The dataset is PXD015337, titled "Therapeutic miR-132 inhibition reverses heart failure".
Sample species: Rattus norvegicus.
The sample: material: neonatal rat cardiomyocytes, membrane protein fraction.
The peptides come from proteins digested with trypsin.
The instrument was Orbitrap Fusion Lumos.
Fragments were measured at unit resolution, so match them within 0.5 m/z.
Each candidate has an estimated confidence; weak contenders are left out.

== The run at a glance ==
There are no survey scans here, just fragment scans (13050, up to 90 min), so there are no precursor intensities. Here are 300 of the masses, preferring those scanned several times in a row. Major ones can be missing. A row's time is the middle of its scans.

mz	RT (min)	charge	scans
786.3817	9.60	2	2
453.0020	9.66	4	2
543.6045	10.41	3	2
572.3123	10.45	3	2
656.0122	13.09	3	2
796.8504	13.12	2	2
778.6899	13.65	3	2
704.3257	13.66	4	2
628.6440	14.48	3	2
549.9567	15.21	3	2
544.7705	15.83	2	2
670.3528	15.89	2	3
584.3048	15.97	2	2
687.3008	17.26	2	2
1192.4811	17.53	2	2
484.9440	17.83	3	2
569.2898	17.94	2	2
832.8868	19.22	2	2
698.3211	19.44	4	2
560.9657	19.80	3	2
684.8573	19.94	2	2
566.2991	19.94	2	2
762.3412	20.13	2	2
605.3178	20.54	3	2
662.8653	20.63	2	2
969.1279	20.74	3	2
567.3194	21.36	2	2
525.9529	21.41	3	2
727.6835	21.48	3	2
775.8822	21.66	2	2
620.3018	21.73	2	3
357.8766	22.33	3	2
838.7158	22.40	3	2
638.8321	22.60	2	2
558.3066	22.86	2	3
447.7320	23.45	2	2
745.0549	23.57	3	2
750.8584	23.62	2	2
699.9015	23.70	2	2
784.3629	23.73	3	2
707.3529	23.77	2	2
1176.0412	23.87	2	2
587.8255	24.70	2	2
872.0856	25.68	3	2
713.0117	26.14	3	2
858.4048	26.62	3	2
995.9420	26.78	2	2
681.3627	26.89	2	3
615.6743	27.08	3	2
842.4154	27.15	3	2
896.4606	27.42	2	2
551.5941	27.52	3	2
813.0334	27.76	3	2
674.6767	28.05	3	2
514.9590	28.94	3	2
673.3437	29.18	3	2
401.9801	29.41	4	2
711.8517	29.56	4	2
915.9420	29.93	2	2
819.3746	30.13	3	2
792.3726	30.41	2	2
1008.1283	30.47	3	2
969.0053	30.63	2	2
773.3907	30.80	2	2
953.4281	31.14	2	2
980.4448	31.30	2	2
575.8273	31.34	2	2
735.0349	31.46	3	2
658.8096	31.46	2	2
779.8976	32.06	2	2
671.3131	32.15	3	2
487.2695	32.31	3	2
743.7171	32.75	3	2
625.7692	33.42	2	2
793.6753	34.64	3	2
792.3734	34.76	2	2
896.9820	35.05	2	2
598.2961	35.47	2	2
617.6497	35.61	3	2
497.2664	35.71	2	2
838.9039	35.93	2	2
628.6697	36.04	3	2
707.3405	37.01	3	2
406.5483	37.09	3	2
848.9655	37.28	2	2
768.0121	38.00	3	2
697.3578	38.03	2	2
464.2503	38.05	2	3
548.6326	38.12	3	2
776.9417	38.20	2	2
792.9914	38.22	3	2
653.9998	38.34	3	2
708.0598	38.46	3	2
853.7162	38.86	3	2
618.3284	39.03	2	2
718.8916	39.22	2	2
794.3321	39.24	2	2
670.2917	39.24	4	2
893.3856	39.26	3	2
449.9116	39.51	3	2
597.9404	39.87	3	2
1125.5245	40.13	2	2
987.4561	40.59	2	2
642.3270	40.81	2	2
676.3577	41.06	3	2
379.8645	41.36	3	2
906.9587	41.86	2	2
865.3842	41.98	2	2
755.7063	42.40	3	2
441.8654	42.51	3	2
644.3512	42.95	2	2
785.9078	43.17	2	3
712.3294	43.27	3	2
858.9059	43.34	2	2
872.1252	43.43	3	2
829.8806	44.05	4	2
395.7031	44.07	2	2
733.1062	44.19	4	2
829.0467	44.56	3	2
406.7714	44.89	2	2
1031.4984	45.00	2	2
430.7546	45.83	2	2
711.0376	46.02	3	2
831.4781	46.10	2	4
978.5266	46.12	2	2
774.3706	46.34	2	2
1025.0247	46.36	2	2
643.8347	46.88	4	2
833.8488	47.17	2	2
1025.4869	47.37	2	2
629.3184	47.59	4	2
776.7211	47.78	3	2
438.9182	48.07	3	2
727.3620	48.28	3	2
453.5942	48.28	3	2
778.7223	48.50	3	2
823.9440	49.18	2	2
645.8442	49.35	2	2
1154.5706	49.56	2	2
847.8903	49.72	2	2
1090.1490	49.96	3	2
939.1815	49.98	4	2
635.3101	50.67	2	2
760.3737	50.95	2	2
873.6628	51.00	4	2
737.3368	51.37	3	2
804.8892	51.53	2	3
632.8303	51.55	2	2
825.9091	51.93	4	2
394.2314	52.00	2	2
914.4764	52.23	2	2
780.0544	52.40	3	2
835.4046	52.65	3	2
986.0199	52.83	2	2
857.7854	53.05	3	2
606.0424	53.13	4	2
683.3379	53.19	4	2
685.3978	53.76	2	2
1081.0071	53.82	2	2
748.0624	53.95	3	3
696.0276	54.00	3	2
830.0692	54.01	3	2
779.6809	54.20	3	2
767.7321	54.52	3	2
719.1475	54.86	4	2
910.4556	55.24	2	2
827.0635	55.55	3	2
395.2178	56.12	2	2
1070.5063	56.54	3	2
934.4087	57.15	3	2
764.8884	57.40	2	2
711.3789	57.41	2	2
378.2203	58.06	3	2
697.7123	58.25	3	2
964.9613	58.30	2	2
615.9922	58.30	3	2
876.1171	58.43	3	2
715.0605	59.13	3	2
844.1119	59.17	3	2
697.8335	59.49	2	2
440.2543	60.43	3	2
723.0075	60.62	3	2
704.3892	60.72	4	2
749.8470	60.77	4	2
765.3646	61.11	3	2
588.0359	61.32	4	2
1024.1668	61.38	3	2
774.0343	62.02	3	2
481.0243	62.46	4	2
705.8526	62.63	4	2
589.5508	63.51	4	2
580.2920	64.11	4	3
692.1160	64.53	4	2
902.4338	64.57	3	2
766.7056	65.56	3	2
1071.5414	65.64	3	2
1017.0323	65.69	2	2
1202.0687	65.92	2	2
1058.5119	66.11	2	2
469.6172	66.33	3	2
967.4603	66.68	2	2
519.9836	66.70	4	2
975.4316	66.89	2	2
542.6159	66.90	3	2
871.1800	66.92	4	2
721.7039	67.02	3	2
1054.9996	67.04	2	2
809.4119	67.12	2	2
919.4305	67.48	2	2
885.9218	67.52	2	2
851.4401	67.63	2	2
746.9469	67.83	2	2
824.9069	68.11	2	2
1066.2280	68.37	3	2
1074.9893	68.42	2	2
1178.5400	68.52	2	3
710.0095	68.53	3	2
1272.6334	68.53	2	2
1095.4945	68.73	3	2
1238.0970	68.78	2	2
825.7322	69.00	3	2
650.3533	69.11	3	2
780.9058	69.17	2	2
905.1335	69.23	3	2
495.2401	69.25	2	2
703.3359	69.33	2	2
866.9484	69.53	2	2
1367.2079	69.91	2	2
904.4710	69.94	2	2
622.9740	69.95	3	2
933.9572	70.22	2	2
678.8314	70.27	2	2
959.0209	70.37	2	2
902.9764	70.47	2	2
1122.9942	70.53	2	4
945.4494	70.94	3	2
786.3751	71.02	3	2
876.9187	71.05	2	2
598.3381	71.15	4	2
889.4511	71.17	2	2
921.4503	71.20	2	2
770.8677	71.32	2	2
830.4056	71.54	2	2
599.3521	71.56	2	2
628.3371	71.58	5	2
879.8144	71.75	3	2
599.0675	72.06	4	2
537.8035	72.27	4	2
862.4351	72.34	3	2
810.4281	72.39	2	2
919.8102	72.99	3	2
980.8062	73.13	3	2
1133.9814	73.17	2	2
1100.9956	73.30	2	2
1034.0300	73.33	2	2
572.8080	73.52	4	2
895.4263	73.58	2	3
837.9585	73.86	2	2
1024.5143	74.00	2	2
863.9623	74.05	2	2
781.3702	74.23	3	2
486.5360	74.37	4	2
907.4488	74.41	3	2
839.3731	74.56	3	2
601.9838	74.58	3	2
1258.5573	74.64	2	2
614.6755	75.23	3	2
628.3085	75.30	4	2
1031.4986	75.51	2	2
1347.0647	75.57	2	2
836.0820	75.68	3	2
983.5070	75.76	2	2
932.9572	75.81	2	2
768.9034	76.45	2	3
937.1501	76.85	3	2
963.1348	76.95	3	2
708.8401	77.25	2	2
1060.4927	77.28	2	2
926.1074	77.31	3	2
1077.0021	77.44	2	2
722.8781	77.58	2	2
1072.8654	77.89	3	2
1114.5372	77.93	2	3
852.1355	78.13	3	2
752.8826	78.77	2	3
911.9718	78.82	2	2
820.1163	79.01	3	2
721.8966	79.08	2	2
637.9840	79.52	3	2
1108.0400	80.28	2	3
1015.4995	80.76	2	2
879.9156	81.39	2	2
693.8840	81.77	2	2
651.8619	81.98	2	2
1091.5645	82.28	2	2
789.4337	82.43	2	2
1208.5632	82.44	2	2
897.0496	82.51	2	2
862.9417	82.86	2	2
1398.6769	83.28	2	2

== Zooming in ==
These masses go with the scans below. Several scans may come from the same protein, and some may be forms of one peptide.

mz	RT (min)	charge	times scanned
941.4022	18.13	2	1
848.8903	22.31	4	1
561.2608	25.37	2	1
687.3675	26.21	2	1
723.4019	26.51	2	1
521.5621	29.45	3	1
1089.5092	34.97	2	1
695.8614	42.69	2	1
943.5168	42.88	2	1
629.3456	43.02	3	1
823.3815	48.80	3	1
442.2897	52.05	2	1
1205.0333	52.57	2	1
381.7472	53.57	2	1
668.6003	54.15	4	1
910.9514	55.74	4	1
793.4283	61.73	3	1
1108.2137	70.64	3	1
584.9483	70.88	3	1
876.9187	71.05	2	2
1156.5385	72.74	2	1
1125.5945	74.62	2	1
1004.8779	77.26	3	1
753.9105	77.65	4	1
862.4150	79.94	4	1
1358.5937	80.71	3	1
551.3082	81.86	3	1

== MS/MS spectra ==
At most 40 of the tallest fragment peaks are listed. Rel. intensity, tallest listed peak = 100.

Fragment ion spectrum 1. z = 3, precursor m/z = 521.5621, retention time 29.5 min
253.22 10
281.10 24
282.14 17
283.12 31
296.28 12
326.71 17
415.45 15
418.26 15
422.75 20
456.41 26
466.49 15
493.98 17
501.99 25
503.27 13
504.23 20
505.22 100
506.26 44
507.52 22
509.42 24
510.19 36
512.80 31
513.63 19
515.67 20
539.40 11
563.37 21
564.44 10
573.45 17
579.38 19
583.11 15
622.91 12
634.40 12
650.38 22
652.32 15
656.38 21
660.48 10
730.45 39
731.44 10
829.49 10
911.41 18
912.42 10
Sequence: DEVHVSDEFSENR
Confidence: strong, 90%
Alternatives: nothing close
Matched peaks: 418.26 -> y3, 505.22 -> y4, 253.22 -> y4(2+), 652.32 -> y5, 326.71 -> y5(2+), 911.41 -> b8, 456.41 -> b8(2+), 573.45 -> b10(2+), 515.67 -> precursor-H2O(3+), 506.26 -> y4 iso1, 912.42 -> b8 iso1

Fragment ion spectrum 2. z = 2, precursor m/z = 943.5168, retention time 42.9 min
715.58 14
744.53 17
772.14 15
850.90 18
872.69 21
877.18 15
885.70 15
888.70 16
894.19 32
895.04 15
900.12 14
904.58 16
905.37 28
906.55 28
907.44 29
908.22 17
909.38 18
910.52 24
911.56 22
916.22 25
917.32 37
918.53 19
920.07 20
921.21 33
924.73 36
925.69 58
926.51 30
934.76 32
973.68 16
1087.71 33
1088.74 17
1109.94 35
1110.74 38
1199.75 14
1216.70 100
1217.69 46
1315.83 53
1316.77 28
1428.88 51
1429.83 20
Sequence: GESAILVENTKEEVIVR
Confidence: very strong, 99%
Alternatives: nothing close
Matched peaks: 744.53 -> y6, 872.69 -> y7, 973.68 -> y8, 1087.71 -> y9, 1216.70 -> y10, 1315.83 -> y11, 1428.88 -> y12, 1199.75 -> y10-NH3, 934.76 -> precursor-H2O(2+), 1088.74 -> y9 iso1, 1217.69 -> y10 iso1, 1316.77 -> y11 iso1, 1429.83 -> y12 iso1

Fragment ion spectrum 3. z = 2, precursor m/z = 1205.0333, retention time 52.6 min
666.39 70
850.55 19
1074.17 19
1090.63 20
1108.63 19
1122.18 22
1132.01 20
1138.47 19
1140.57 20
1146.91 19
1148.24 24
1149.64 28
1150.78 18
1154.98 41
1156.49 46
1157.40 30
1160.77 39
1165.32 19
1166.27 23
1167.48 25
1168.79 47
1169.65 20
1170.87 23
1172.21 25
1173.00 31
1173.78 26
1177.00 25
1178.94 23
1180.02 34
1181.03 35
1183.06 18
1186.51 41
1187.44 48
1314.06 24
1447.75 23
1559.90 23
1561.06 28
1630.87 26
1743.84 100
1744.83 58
Sequence: TESSGGWQNHDC[+57.0215]SIALPYVC[+57.0215]K
Confidence: strong, 90%
Alternatives: nothing close
Matched peaks: 666.39 -> y5, 850.55 -> y7, 1154.98 -> y20(2+), 1630.87 -> b15, 1743.84 -> b16, 1559.90 -> b14 or y13-NH3, 1744.83 -> b16 iso1

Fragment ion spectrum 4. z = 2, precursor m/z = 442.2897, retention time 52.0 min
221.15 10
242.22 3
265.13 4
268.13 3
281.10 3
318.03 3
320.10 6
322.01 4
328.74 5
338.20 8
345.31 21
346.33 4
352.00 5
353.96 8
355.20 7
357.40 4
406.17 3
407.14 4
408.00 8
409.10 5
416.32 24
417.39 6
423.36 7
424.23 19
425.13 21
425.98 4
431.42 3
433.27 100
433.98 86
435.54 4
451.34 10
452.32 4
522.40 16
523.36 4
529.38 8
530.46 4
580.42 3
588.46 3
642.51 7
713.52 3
Sequence: QLLLAGLR
Confidence: strong, 95%
Alternatives: nothing close
Matched peaks: 345.31 -> y3, 416.32 -> y4, 529.38 -> y5, 642.51 -> y6, 242.22 -> b2, 338.20 -> b3-NH3, 451.34 -> b4-NH3, 522.40 -> b5-NH3, 433.27 -> precursor-H2O(2+), 417.39 -> y4 iso1, 452.32 -> b4-NH3 iso1, 523.36 -> b5-NH3 iso1, 530.46 -> y5 iso1

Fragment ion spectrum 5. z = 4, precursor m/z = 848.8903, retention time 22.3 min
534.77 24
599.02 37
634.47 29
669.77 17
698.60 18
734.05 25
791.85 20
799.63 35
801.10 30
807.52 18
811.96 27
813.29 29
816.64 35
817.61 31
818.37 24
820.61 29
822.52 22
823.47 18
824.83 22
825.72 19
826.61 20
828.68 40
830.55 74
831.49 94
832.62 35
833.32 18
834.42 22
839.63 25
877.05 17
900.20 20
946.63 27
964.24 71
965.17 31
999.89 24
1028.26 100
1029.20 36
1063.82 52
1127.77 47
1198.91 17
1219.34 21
Sequence: RPEDEC[+57.0215]PIAAGAAGAPASRGDEEEPDSAPEKGR
Confidence: strong, 90%
Alternatives: nothing close
Matched peaks: 964.24 -> y18(2+), 999.89 -> y19(2+), 1028.26 -> y20(2+), 1063.82 -> y21(2+), 1127.77 -> y23(2+), 1198.91 -> y25(2+), 799.63 -> y25(3+), 534.77 -> b9(2+), 599.02 -> b11(2+), 634.47 -> b12(2+), 669.77 -> b13(2+), 698.60 -> b14(2+), 734.05 -> b15(2+), 1219.34 -> b24(2+), 813.29 -> b24(3+)

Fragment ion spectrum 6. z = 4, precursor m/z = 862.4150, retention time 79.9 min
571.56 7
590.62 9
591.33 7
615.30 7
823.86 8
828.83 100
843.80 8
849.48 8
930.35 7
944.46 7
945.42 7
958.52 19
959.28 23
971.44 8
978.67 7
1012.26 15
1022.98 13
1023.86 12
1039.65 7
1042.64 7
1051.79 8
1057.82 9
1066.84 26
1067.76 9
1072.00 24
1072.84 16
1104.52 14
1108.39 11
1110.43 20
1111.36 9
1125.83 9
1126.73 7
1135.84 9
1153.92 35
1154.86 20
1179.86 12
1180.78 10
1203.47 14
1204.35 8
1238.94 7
Sequence: EHGYLGNLSAVSSSEGTIEETLNEASKELPER
Confidence: strong, 90%
Alternatives: nothing close
Matched peaks: 930.35 -> y16(2+), 958.52 -> y17(2+), 1022.98 -> y18(2+), 1066.84 -> y19(2+), 1110.43 -> y20(2+), 1153.92 -> y21(2+), 1203.47 -> y22(2+), 1238.94 -> y23(2+), 971.44 -> b9, 1042.64 -> b10, 571.56 -> b11(2+)

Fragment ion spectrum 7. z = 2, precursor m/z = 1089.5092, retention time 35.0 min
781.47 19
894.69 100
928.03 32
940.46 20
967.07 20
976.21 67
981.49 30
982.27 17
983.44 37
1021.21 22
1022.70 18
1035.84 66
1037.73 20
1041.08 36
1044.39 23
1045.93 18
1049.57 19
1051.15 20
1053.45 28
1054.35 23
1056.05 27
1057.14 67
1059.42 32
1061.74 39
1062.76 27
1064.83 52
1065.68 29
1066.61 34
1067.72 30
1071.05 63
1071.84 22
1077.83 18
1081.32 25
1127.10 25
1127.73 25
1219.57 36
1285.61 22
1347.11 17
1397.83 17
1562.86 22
Sequence: NIYPKDEVHVSDEFSENR
Confidence: strong, 90%
Alternatives: nothing close
Matched peaks: 781.47 -> y6, 983.44 -> y8, 1219.57 -> y10, 1562.86 -> y13, 894.69 -> y15(2+), 976.21 -> y16(2+), 1397.83 -> b12

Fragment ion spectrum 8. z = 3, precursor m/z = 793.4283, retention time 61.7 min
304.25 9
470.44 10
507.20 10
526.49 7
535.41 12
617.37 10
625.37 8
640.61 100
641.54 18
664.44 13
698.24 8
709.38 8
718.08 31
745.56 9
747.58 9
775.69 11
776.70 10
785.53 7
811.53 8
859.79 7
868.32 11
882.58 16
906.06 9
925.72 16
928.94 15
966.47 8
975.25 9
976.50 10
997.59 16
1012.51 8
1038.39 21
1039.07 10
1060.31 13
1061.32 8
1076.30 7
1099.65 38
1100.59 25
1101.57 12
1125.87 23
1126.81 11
Sequence: KMGLVDQLVDPLGPGIKSPEER
Confidence: very strong, 99%
Alternatives: nothing close
Matched peaks: 304.25 -> y2, 617.37 -> y5, 745.56 -> y6, 1012.51 -> y9, 535.41 -> y10(2+), 640.61 -> y12(2+), 698.24 -> y13(2+), 747.58 -> y14(2+), 868.32 -> y16(2+), 925.72 -> y17(2+), 975.25 -> y18(2+), 1060.31 -> y20(2+), 1125.87 -> y21(2+), 1099.65 -> b10, 1038.39 -> b20(2+), 1100.59 -> b10 iso1

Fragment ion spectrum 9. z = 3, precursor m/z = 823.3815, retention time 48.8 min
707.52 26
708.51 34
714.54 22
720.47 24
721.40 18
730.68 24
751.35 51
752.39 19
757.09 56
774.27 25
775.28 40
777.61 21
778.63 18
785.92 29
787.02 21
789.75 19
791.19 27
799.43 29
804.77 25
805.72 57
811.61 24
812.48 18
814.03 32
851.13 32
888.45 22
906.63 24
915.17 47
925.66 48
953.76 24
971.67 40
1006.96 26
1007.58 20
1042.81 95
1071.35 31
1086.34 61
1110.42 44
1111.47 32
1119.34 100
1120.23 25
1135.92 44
Sequence: LSSDQEQHWWIGLHTSESDGR
Confidence: strong, 90%
Alternatives: nothing close
Matched peaks: 751.35 -> y7, 888.45 -> y8, 757.09 -> y19(3+), 785.92 -> y20(3+), 791.19 -> b13(2+), 953.76 -> b16(2+), 1119.34 -> b19(2+), 752.39 -> y7 iso1

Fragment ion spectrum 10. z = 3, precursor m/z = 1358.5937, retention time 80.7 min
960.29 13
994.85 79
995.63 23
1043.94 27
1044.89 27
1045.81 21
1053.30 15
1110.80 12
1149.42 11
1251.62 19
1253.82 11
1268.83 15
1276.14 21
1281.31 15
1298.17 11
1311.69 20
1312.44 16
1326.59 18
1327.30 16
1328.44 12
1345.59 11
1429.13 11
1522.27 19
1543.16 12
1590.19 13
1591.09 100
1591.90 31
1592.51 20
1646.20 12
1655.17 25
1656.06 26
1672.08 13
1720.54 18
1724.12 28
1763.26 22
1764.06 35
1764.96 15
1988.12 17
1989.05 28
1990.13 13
Sequence: YSWLSEEPLNYASWQDGEPQHTGGC[+57.0215]AYVDVDGTWR
Confidence: weak, 60%
Alternatives: nothing close
Matched peaks: 960.29 -> y17(2+), 1053.30 -> y19(2+), 1590.19 -> y28(2+), 1655.17 -> y29(2+), 1763.26 -> y31(2+), 1110.80 -> y20(2+) or y9

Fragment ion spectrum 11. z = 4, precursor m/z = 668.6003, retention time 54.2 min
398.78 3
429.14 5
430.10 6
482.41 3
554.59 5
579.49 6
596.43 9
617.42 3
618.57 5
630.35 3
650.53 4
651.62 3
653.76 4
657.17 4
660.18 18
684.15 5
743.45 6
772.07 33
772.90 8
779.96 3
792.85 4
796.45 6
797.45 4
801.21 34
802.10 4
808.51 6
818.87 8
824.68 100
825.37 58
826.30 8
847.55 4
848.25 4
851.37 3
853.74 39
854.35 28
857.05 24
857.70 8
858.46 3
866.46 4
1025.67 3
Sequence: LSASPQELGKPYLESFQPNLHSTK
Confidence: very strong, 99%
Alternatives: nothing close
Matched peaks: 796.45 -> y7, 772.07 -> y20(3+), 824.68 -> y22(3+), 853.74 -> y23(3+), 801.21 -> b15(2+), 808.51 -> b8-H2O, 866.46 -> b9-NH3, 818.87 -> y22-H2O(3+) or y22-NH3(3+)

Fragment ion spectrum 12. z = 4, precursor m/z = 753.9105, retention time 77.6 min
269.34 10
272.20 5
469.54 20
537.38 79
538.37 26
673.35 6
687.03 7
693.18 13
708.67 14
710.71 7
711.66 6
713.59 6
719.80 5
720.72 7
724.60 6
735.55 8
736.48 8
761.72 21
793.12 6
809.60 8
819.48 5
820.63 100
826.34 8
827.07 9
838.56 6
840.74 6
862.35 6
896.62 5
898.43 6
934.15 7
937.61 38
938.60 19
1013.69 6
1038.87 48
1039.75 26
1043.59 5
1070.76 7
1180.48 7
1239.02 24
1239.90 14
Sequence: KPAAGLSAAAVPPAAAAPLLDFSSDSVPPAPR
Confidence: weak, 60%
Alternatives: nothing close
Matched peaks: 272.20 -> y2, 537.38 -> y5, 1038.87 -> y21(2+), 937.61 -> b11, 469.54 -> b11(2+), 708.67 -> b17(2+), 1239.02 -> b27(2+), 269.34 -> a3 or y5(2+), 938.60 -> b11 iso1

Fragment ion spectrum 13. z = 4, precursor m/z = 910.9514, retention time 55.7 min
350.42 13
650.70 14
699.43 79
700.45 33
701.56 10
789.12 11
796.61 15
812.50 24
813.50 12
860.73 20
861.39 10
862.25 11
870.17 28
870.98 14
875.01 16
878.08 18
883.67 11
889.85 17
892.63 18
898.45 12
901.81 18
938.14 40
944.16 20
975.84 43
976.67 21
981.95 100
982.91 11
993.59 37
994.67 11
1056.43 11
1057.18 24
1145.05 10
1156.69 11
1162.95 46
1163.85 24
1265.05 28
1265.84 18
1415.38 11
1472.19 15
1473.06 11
Sequence: KREDAITQQNTIQNEAASLPDPGTSYLPQDPSR
Confidence: strong, 90%
Alternatives: nothing close
Matched peaks: 699.43 -> y6, 350.42 -> y6(2+), 812.50 -> y7, 975.84 -> y8, 1162.95 -> b21(2+), 860.73 -> b24(3+), 889.85 -> b25(3+), 1415.38 -> b26(2+), 944.16 -> b26(3+), 1472.19 -> b27(2+), 981.95 -> b27(3+), 796.61 -> b7-H2O, 1156.69 -> b32(3+) or a10, 700.45 -> y6 iso1, 813.50 -> y7 iso1, 976.67 -> y8 iso1

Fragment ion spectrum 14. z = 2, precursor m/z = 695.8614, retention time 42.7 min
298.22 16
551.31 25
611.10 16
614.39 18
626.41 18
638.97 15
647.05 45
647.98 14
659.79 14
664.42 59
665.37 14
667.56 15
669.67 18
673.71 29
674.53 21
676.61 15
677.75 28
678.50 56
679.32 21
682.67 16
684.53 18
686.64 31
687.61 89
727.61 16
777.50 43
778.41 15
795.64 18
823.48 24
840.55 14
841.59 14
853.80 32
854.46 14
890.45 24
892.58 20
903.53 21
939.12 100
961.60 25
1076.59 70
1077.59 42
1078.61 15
Sequence: WKDALLLC[+57.0215]ESR
Confidence: very strong, 99%
Alternatives: nothing close
Matched peaks: 551.31 -> y4, 664.42 -> y5, 777.50 -> y6, 890.45 -> y7, 961.60 -> y8, 1076.59 -> y9, 614.39 -> b5, 727.61 -> b6, 840.55 -> b7, 298.22 -> b2-NH3, 823.48 -> b7-NH3, 686.64 -> precursor-H2O(2+), 665.37 -> y5 iso1, 778.41 -> y6 iso1, 1077.59 -> y9 iso1

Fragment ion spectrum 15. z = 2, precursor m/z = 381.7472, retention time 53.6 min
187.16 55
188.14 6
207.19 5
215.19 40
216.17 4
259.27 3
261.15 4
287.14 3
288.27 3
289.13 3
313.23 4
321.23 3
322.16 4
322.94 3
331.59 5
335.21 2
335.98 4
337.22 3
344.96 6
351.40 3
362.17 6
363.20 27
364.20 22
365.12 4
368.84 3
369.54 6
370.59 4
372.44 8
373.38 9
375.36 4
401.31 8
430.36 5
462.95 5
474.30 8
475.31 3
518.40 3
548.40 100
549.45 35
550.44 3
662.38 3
Sequence: GVKFALK
Confidence: weak, 60%
Alternatives: nothing close
Matched peaks: 313.23 -> y3-H2O

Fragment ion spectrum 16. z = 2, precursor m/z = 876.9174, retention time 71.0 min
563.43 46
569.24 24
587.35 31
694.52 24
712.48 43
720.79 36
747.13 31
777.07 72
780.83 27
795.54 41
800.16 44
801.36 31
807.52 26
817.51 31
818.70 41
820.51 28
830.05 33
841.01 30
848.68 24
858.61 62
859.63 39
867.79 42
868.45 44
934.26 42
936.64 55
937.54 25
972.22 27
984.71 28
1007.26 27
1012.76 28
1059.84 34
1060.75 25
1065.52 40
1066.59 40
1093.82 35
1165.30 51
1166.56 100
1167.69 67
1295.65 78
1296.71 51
Sequence: LSEKETEELMAWMR
Confidence: very strong, 99%
Alternatives: nothing close
Matched peaks: 563.43 -> y4, 694.52 -> y5, 807.52 -> y6, 936.64 -> y7, 1065.52 -> y8, 1166.56 -> y9, 1295.65 -> y10, 712.48 -> y11(2+), 777.07 -> y12(2+), 820.51 -> y13(2+), 587.35 -> b5, 817.51 -> b7, 569.24 -> b5-H2O, 867.79 -> precursor-H2O(2+), 937.54 -> y7 iso1, 1167.69 -> y9 iso1, 1296.71 -> y10 iso1

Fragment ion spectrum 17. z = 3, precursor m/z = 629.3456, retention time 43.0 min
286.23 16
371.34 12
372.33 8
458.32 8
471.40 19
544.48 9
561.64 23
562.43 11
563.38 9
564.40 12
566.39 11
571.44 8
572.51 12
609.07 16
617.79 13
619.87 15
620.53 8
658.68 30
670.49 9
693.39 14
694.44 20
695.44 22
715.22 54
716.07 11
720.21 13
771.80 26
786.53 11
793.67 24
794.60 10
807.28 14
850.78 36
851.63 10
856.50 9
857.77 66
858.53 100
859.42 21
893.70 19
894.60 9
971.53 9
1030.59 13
Sequence: GESAILVENTKEEVIVR
Confidence: very strong, 99%
Alternatives: nothing close
Matched peaks: 544.48 -> y9(2+), 609.07 -> y10(2+), 658.68 -> y11(2+), 715.22 -> y12(2+), 771.80 -> y13(2+), 850.78 -> y15(2+), 458.32 -> b5, 571.44 -> b6, 670.49 -> b7, 856.50 -> b16(2+), 807.28 -> y14(2+) or b15(2+)

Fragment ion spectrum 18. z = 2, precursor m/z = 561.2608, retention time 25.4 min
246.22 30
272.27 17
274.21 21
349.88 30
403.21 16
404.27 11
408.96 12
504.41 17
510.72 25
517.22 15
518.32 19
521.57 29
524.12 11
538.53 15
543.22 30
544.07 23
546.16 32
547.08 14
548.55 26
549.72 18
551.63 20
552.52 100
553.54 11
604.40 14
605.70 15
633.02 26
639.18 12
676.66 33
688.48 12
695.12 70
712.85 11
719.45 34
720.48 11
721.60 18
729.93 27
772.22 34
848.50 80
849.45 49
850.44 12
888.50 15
Sequence: C[+57.0215]LEDSLEQK
Confidence: very strong, 99%
Alternatives: nothing close
Matched peaks: 404.27 -> y3, 604.40 -> y5, 719.45 -> y6, 848.50 -> y7, 274.21 -> b2, 403.21 -> b3, 518.32 -> b4, 246.22 -> a2, 552.52 -> precursor-H2O(2+), 720.48 -> y6 iso1, 849.45 -> y7 iso1

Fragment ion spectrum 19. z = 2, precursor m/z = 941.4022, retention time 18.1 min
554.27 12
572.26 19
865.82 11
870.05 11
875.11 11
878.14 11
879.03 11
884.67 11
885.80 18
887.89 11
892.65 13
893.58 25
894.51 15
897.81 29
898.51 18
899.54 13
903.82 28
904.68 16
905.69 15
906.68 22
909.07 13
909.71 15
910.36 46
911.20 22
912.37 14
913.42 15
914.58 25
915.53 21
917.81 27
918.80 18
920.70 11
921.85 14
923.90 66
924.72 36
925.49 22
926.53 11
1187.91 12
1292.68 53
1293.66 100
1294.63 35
Sequence: GSGTESAPSDTDASSEVER
Confidence: weak, 60%
Alternatives: nothing close
Matched peaks: 892.65 -> y8, 1292.68 -> y12, 572.26 -> b7-H2O

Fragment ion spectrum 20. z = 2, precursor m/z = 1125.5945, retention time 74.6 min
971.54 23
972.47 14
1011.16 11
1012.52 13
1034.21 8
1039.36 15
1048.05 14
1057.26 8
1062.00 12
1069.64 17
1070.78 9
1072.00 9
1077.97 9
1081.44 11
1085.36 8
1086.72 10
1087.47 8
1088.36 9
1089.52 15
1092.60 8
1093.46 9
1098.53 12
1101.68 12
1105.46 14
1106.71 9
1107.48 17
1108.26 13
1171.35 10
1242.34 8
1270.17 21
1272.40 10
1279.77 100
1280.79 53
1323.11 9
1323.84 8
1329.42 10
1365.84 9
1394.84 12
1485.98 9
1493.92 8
Sequence: MGLVDQLVDPLGPGIKSPEER
Confidence: strong, 90%
Alternatives: nothing close
Matched peaks: 1012.52 -> y9, 1069.64 -> y10, 1279.77 -> y12, 1394.84 -> y13, 1493.92 -> y14, 971.54 -> b9, 972.47 -> b9 iso1, 1070.78 -> y10 iso1, 1280.79 -> y12 iso1

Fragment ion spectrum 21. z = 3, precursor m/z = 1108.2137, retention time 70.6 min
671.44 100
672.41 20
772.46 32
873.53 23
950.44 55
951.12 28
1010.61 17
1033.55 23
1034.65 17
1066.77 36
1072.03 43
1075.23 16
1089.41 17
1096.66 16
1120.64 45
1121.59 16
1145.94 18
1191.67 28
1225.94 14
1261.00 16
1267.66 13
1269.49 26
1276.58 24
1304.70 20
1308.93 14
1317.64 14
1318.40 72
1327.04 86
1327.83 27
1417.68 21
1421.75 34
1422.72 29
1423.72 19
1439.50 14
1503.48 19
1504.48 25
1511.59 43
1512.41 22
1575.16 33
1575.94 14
Sequence: SAVLISSKPGC[+57.0215]FVAGADINMLASC[+57.0215]TTPQEAAR
Confidence: strong, 90%
Alternatives: nothing close
Matched peaks: 671.44 -> y6, 772.46 -> y7, 873.53 -> y8, 1033.55 -> y9, 1120.64 -> y10, 1191.67 -> y11, 1304.70 -> y12, 1269.49 -> y24(2+), 1066.77 -> b21(2+), 1145.94 -> b23(2+), 1225.94 -> b24(2+), 1276.58 -> b25(2+), 1327.04 -> b26(2+), 1439.50 -> b28(2+), 1575.16 -> b31(2+), 1417.68 -> b14 or y13-H2O, 672.41 -> y6 iso1, 1034.65 -> y9 iso1, 1121.59 -> y10 iso1

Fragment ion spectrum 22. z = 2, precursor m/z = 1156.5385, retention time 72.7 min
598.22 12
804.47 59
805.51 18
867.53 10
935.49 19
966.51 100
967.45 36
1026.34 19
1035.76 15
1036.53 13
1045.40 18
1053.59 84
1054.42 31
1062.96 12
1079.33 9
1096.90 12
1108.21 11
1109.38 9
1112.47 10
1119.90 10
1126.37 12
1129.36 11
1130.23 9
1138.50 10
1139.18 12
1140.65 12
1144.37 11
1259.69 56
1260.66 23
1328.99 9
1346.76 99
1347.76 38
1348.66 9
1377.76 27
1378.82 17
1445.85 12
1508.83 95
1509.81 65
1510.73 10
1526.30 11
Sequence: KSTGC[+57.0215]DFAVSPNLMPMQQIST
Confidence: strong, 90%
Alternatives: nothing close
Matched peaks: 804.47 -> y7, 935.49 -> y8, 1259.69 -> y11, 1346.76 -> y12, 1445.85 -> y13, 867.53 -> b8, 966.51 -> b9, 1053.59 -> b10, 1377.76 -> b13, 1508.83 -> b14, 805.51 -> y7 iso1, 967.45 -> b9 iso1, 1054.42 -> b10 iso1, 1260.66 -> y11 iso1, 1347.76 -> y12 iso1, 1378.82 -> b13 iso1, 1509.81 -> b14 iso1

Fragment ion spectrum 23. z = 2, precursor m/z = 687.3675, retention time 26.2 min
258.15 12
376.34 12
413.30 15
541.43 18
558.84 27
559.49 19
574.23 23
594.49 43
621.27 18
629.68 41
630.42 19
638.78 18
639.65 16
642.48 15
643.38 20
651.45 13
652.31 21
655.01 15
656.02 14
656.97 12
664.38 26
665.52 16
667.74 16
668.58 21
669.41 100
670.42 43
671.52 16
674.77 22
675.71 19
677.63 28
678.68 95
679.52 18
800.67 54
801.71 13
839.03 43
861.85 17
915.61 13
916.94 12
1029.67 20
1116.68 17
Sequence: DAASNDIPTLTKK
Confidence: very strong, 99%
Alternatives: nothing close
Matched peaks: 376.34 -> y3, 800.67 -> y7, 915.61 -> y8, 1029.67 -> y9, 1116.68 -> y10, 558.84 -> y10(2+), 594.49 -> y11(2+), 629.68 -> y12(2+), 258.15 -> b3, 574.23 -> b6, 669.41 -> b7-H2O, 678.68 -> precursor-H2O(2+), 670.42 -> b7-H2O iso1, 801.71 -> y7 iso1

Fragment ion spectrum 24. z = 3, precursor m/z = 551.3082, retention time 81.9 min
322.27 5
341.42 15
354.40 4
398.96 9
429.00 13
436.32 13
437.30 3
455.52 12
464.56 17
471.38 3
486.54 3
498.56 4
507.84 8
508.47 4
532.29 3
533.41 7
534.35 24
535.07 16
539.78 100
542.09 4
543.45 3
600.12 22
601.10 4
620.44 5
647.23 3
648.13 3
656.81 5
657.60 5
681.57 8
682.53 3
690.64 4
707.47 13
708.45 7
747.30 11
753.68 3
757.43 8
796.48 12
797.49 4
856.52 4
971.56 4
Relative to scan 20, this peptide measures about 598.27 Da lighter. Shared peaks include that scan's b9. Moved by the same mass: scan 20's y10 to 471.38 (y5 here), y12 to 681.57 (y7 here), y13 to 796.48 (y8 here).
Sequence: MGLVDQLVDPLGPGIK
Confidence: strong, 90%
Alternatives: nothing close
Matched peaks: 471.38 -> y5, 681.57 -> y7, 341.42 -> y7(2+), 796.48 -> y8, 398.96 -> y8(2+), 757.43 -> b7, 856.52 -> b8, 429.00 -> b8(2+), 971.56 -> b9, 535.07 -> b10(2+), 753.68 -> b15(2+), 682.53 -> y7 iso1, 797.49 -> y8 iso1

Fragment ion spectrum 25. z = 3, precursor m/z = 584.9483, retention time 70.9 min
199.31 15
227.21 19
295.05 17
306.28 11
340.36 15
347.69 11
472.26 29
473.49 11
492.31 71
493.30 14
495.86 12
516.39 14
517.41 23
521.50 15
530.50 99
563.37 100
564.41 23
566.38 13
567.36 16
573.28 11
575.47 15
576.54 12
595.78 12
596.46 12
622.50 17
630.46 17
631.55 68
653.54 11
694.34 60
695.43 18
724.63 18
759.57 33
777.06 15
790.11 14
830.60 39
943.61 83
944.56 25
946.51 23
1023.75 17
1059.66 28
Same neutral mass as scan 16, in a different charge state and at about the same time. The peaks in common include scan 16's y4, y5 and y12(2+).
Sequence: LSEKETEELMAWMR
Confidence: very strong, 99%
Alternatives: nothing close
Matched peaks: 306.28 -> y2, 492.31 -> y3, 563.37 -> y4, 694.34 -> y5, 347.69 -> y5(2+), 777.06 -> y12(2+), 946.51 -> b8, 1059.66 -> b9, 530.50 -> b9(2+), 595.78 -> b10(2+), 631.55 -> b11(2+), 724.63 -> b12(2+), 790.11 -> b13(2+), 521.50 -> b9-H2O(2+), 622.50 -> b11-H2O(2+), 493.30 -> y3 iso1, 564.41 -> y4 iso1, 695.43 -> y5 iso1

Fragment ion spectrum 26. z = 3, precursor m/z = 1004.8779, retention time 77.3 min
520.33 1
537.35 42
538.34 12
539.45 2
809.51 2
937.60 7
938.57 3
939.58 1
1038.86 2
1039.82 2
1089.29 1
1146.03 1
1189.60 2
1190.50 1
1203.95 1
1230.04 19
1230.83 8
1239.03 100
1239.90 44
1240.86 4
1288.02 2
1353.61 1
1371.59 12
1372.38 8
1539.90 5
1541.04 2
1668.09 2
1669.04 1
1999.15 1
Sequence: KPAAGLSAAAVPPAAAAPLLDFSSDSVPPAPR
Confidence: weak, 60%
Alternatives: nothing close
Matched peaks: 537.35 -> y5, 1038.86 -> y21(2+), 937.60 -> b11, 1239.03 -> b27(2+), 1371.59 -> b30(2+), 938.57 -> b11 iso1

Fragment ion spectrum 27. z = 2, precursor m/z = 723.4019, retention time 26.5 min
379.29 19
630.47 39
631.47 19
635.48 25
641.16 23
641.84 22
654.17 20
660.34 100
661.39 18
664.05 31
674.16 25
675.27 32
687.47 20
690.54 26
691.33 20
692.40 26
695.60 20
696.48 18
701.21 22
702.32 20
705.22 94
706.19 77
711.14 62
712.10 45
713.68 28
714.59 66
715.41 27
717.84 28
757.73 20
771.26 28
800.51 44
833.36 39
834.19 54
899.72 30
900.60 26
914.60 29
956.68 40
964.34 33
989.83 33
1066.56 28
Sequence: DTTASAVAVGLKQGK
Confidence: weak, 60%
Alternatives: nothing close
Matched peaks: 630.47 -> y6, 800.51 -> y8, 899.72 -> y9, 714.59 -> precursor-H2O(2+), 631.47 -> y6 iso1

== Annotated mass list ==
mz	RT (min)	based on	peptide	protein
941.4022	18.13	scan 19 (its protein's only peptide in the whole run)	GSGTESAPSDTDASSEVER (uncertain)	Tecpr1, if the peptide is right (rests on one peptide)
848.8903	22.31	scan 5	RPEDEC[+57.0215]PIAAGAAGAPASRGDEEEPDSAPEKGR	Pawr
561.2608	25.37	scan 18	C[+57.0215]LEDSLEQK	Rtn4
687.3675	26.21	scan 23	DAASNDIPTLTKK	Rtn4
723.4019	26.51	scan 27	DTTASAVAVGLKQGK (uncertain)	Hadha, if the peptide is right
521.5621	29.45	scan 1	DEVHVSDEFSENR	Rtn4
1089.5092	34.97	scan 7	NIYPKDEVHVSDEFSENR	Rtn4
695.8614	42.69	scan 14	WKDALLLC[+57.0215]ESR	Mrc2
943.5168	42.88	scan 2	GESAILVENTKEEVIVR	Rtn4
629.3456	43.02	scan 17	GESAILVENTKEEVIVR	Rtn4
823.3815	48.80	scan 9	LSSDQEQHWWIGLHTSESDGR	Mrc2
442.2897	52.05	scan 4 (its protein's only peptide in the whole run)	QLLLAGLR	Gag-Pol polyprotein (Q6TXG6) (rests on one peptide)
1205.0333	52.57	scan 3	TESSGGWQNHDC[+57.0215]SIALPYVC[+57.0215]K	Mrc2
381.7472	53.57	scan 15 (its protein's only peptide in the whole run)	GVKFALK (uncertain)	Tenm4, if the peptide is right (rests on one peptide)
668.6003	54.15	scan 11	LSASPQELGKPYLESFQPNLHSTK	Rtn4
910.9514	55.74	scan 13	KREDAITQQNTIQNEAASLPDPGTSYLPQDPSR	Pawr
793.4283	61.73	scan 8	KMGLVDQLVDPLGPGIKSPEER	Hadha
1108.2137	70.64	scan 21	SAVLISSKPGC[+57.0215]FVAGADINMLASC[+57.0215]TTPQEAAR	Hadha
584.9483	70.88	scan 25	LSEKETEELMAWMR	Trap1
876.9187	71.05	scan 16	LSEKETEELMAWMR	Trap1
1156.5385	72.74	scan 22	KSTGC[+57.0215]DFAVSPNLMPMQQIST	Oxct1
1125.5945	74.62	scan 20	MGLVDQLVDPLGPGIKSPEER	Hadha
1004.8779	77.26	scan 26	KPAAGLSAAAVPPAAAAPLLDFSSDSVPPAPR (uncertain)	Rtn4, if the peptide is right
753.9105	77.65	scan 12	KPAAGLSAAAVPPAAAAPLLDFSSDSVPPAPR (uncertain)	Rtn4, if the peptide is right
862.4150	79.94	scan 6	EHGYLGNLSAVSSSEGTIEETLNEASKELPER	Rtn4
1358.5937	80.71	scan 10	YSWLSEEPLNYASWQDGEPQHTGGC[+57.0215]AYVDVDGTWR (uncertain)	Mrc2, if the peptide is right
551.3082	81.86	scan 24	MGLVDQLVDPLGPGIK	Hadha

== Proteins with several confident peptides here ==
- Scans 1, 2, 6, 7, 11, 17, 18 and 23: 7 peptides of Reticulon-4 (Rtn4, Q9JK11). These scans cover residues 236-267, 298-314, 403-411, 763-799 and 896-913 of its 1163 residues. Scans 12 and 26 may belong here too.
- Scans 3, 9 and 14: 3 peptides of C-type mannose receptor 2 (Mrc2, Q4TU93). These scans cover residues 339-359, 878-898 and 1145-1155 of its 1480 residues. Scan 10 may belong here too.
- Scans 5 and 13: 2 peptides of PRKC apoptosis WT1 regulator protein (Pawr, Q62627). These scans cover residues 98-130 and 180-212 of its 332 residues.
- Scans 8, 20, 21 and 24: 4 peptides of Trifunctional enzyme subunit alpha, mitochondrial (Hadha, Q64428). These scans cover residues 87-118 and 214-235 of its 763 residues. Scan 27 may belong here too.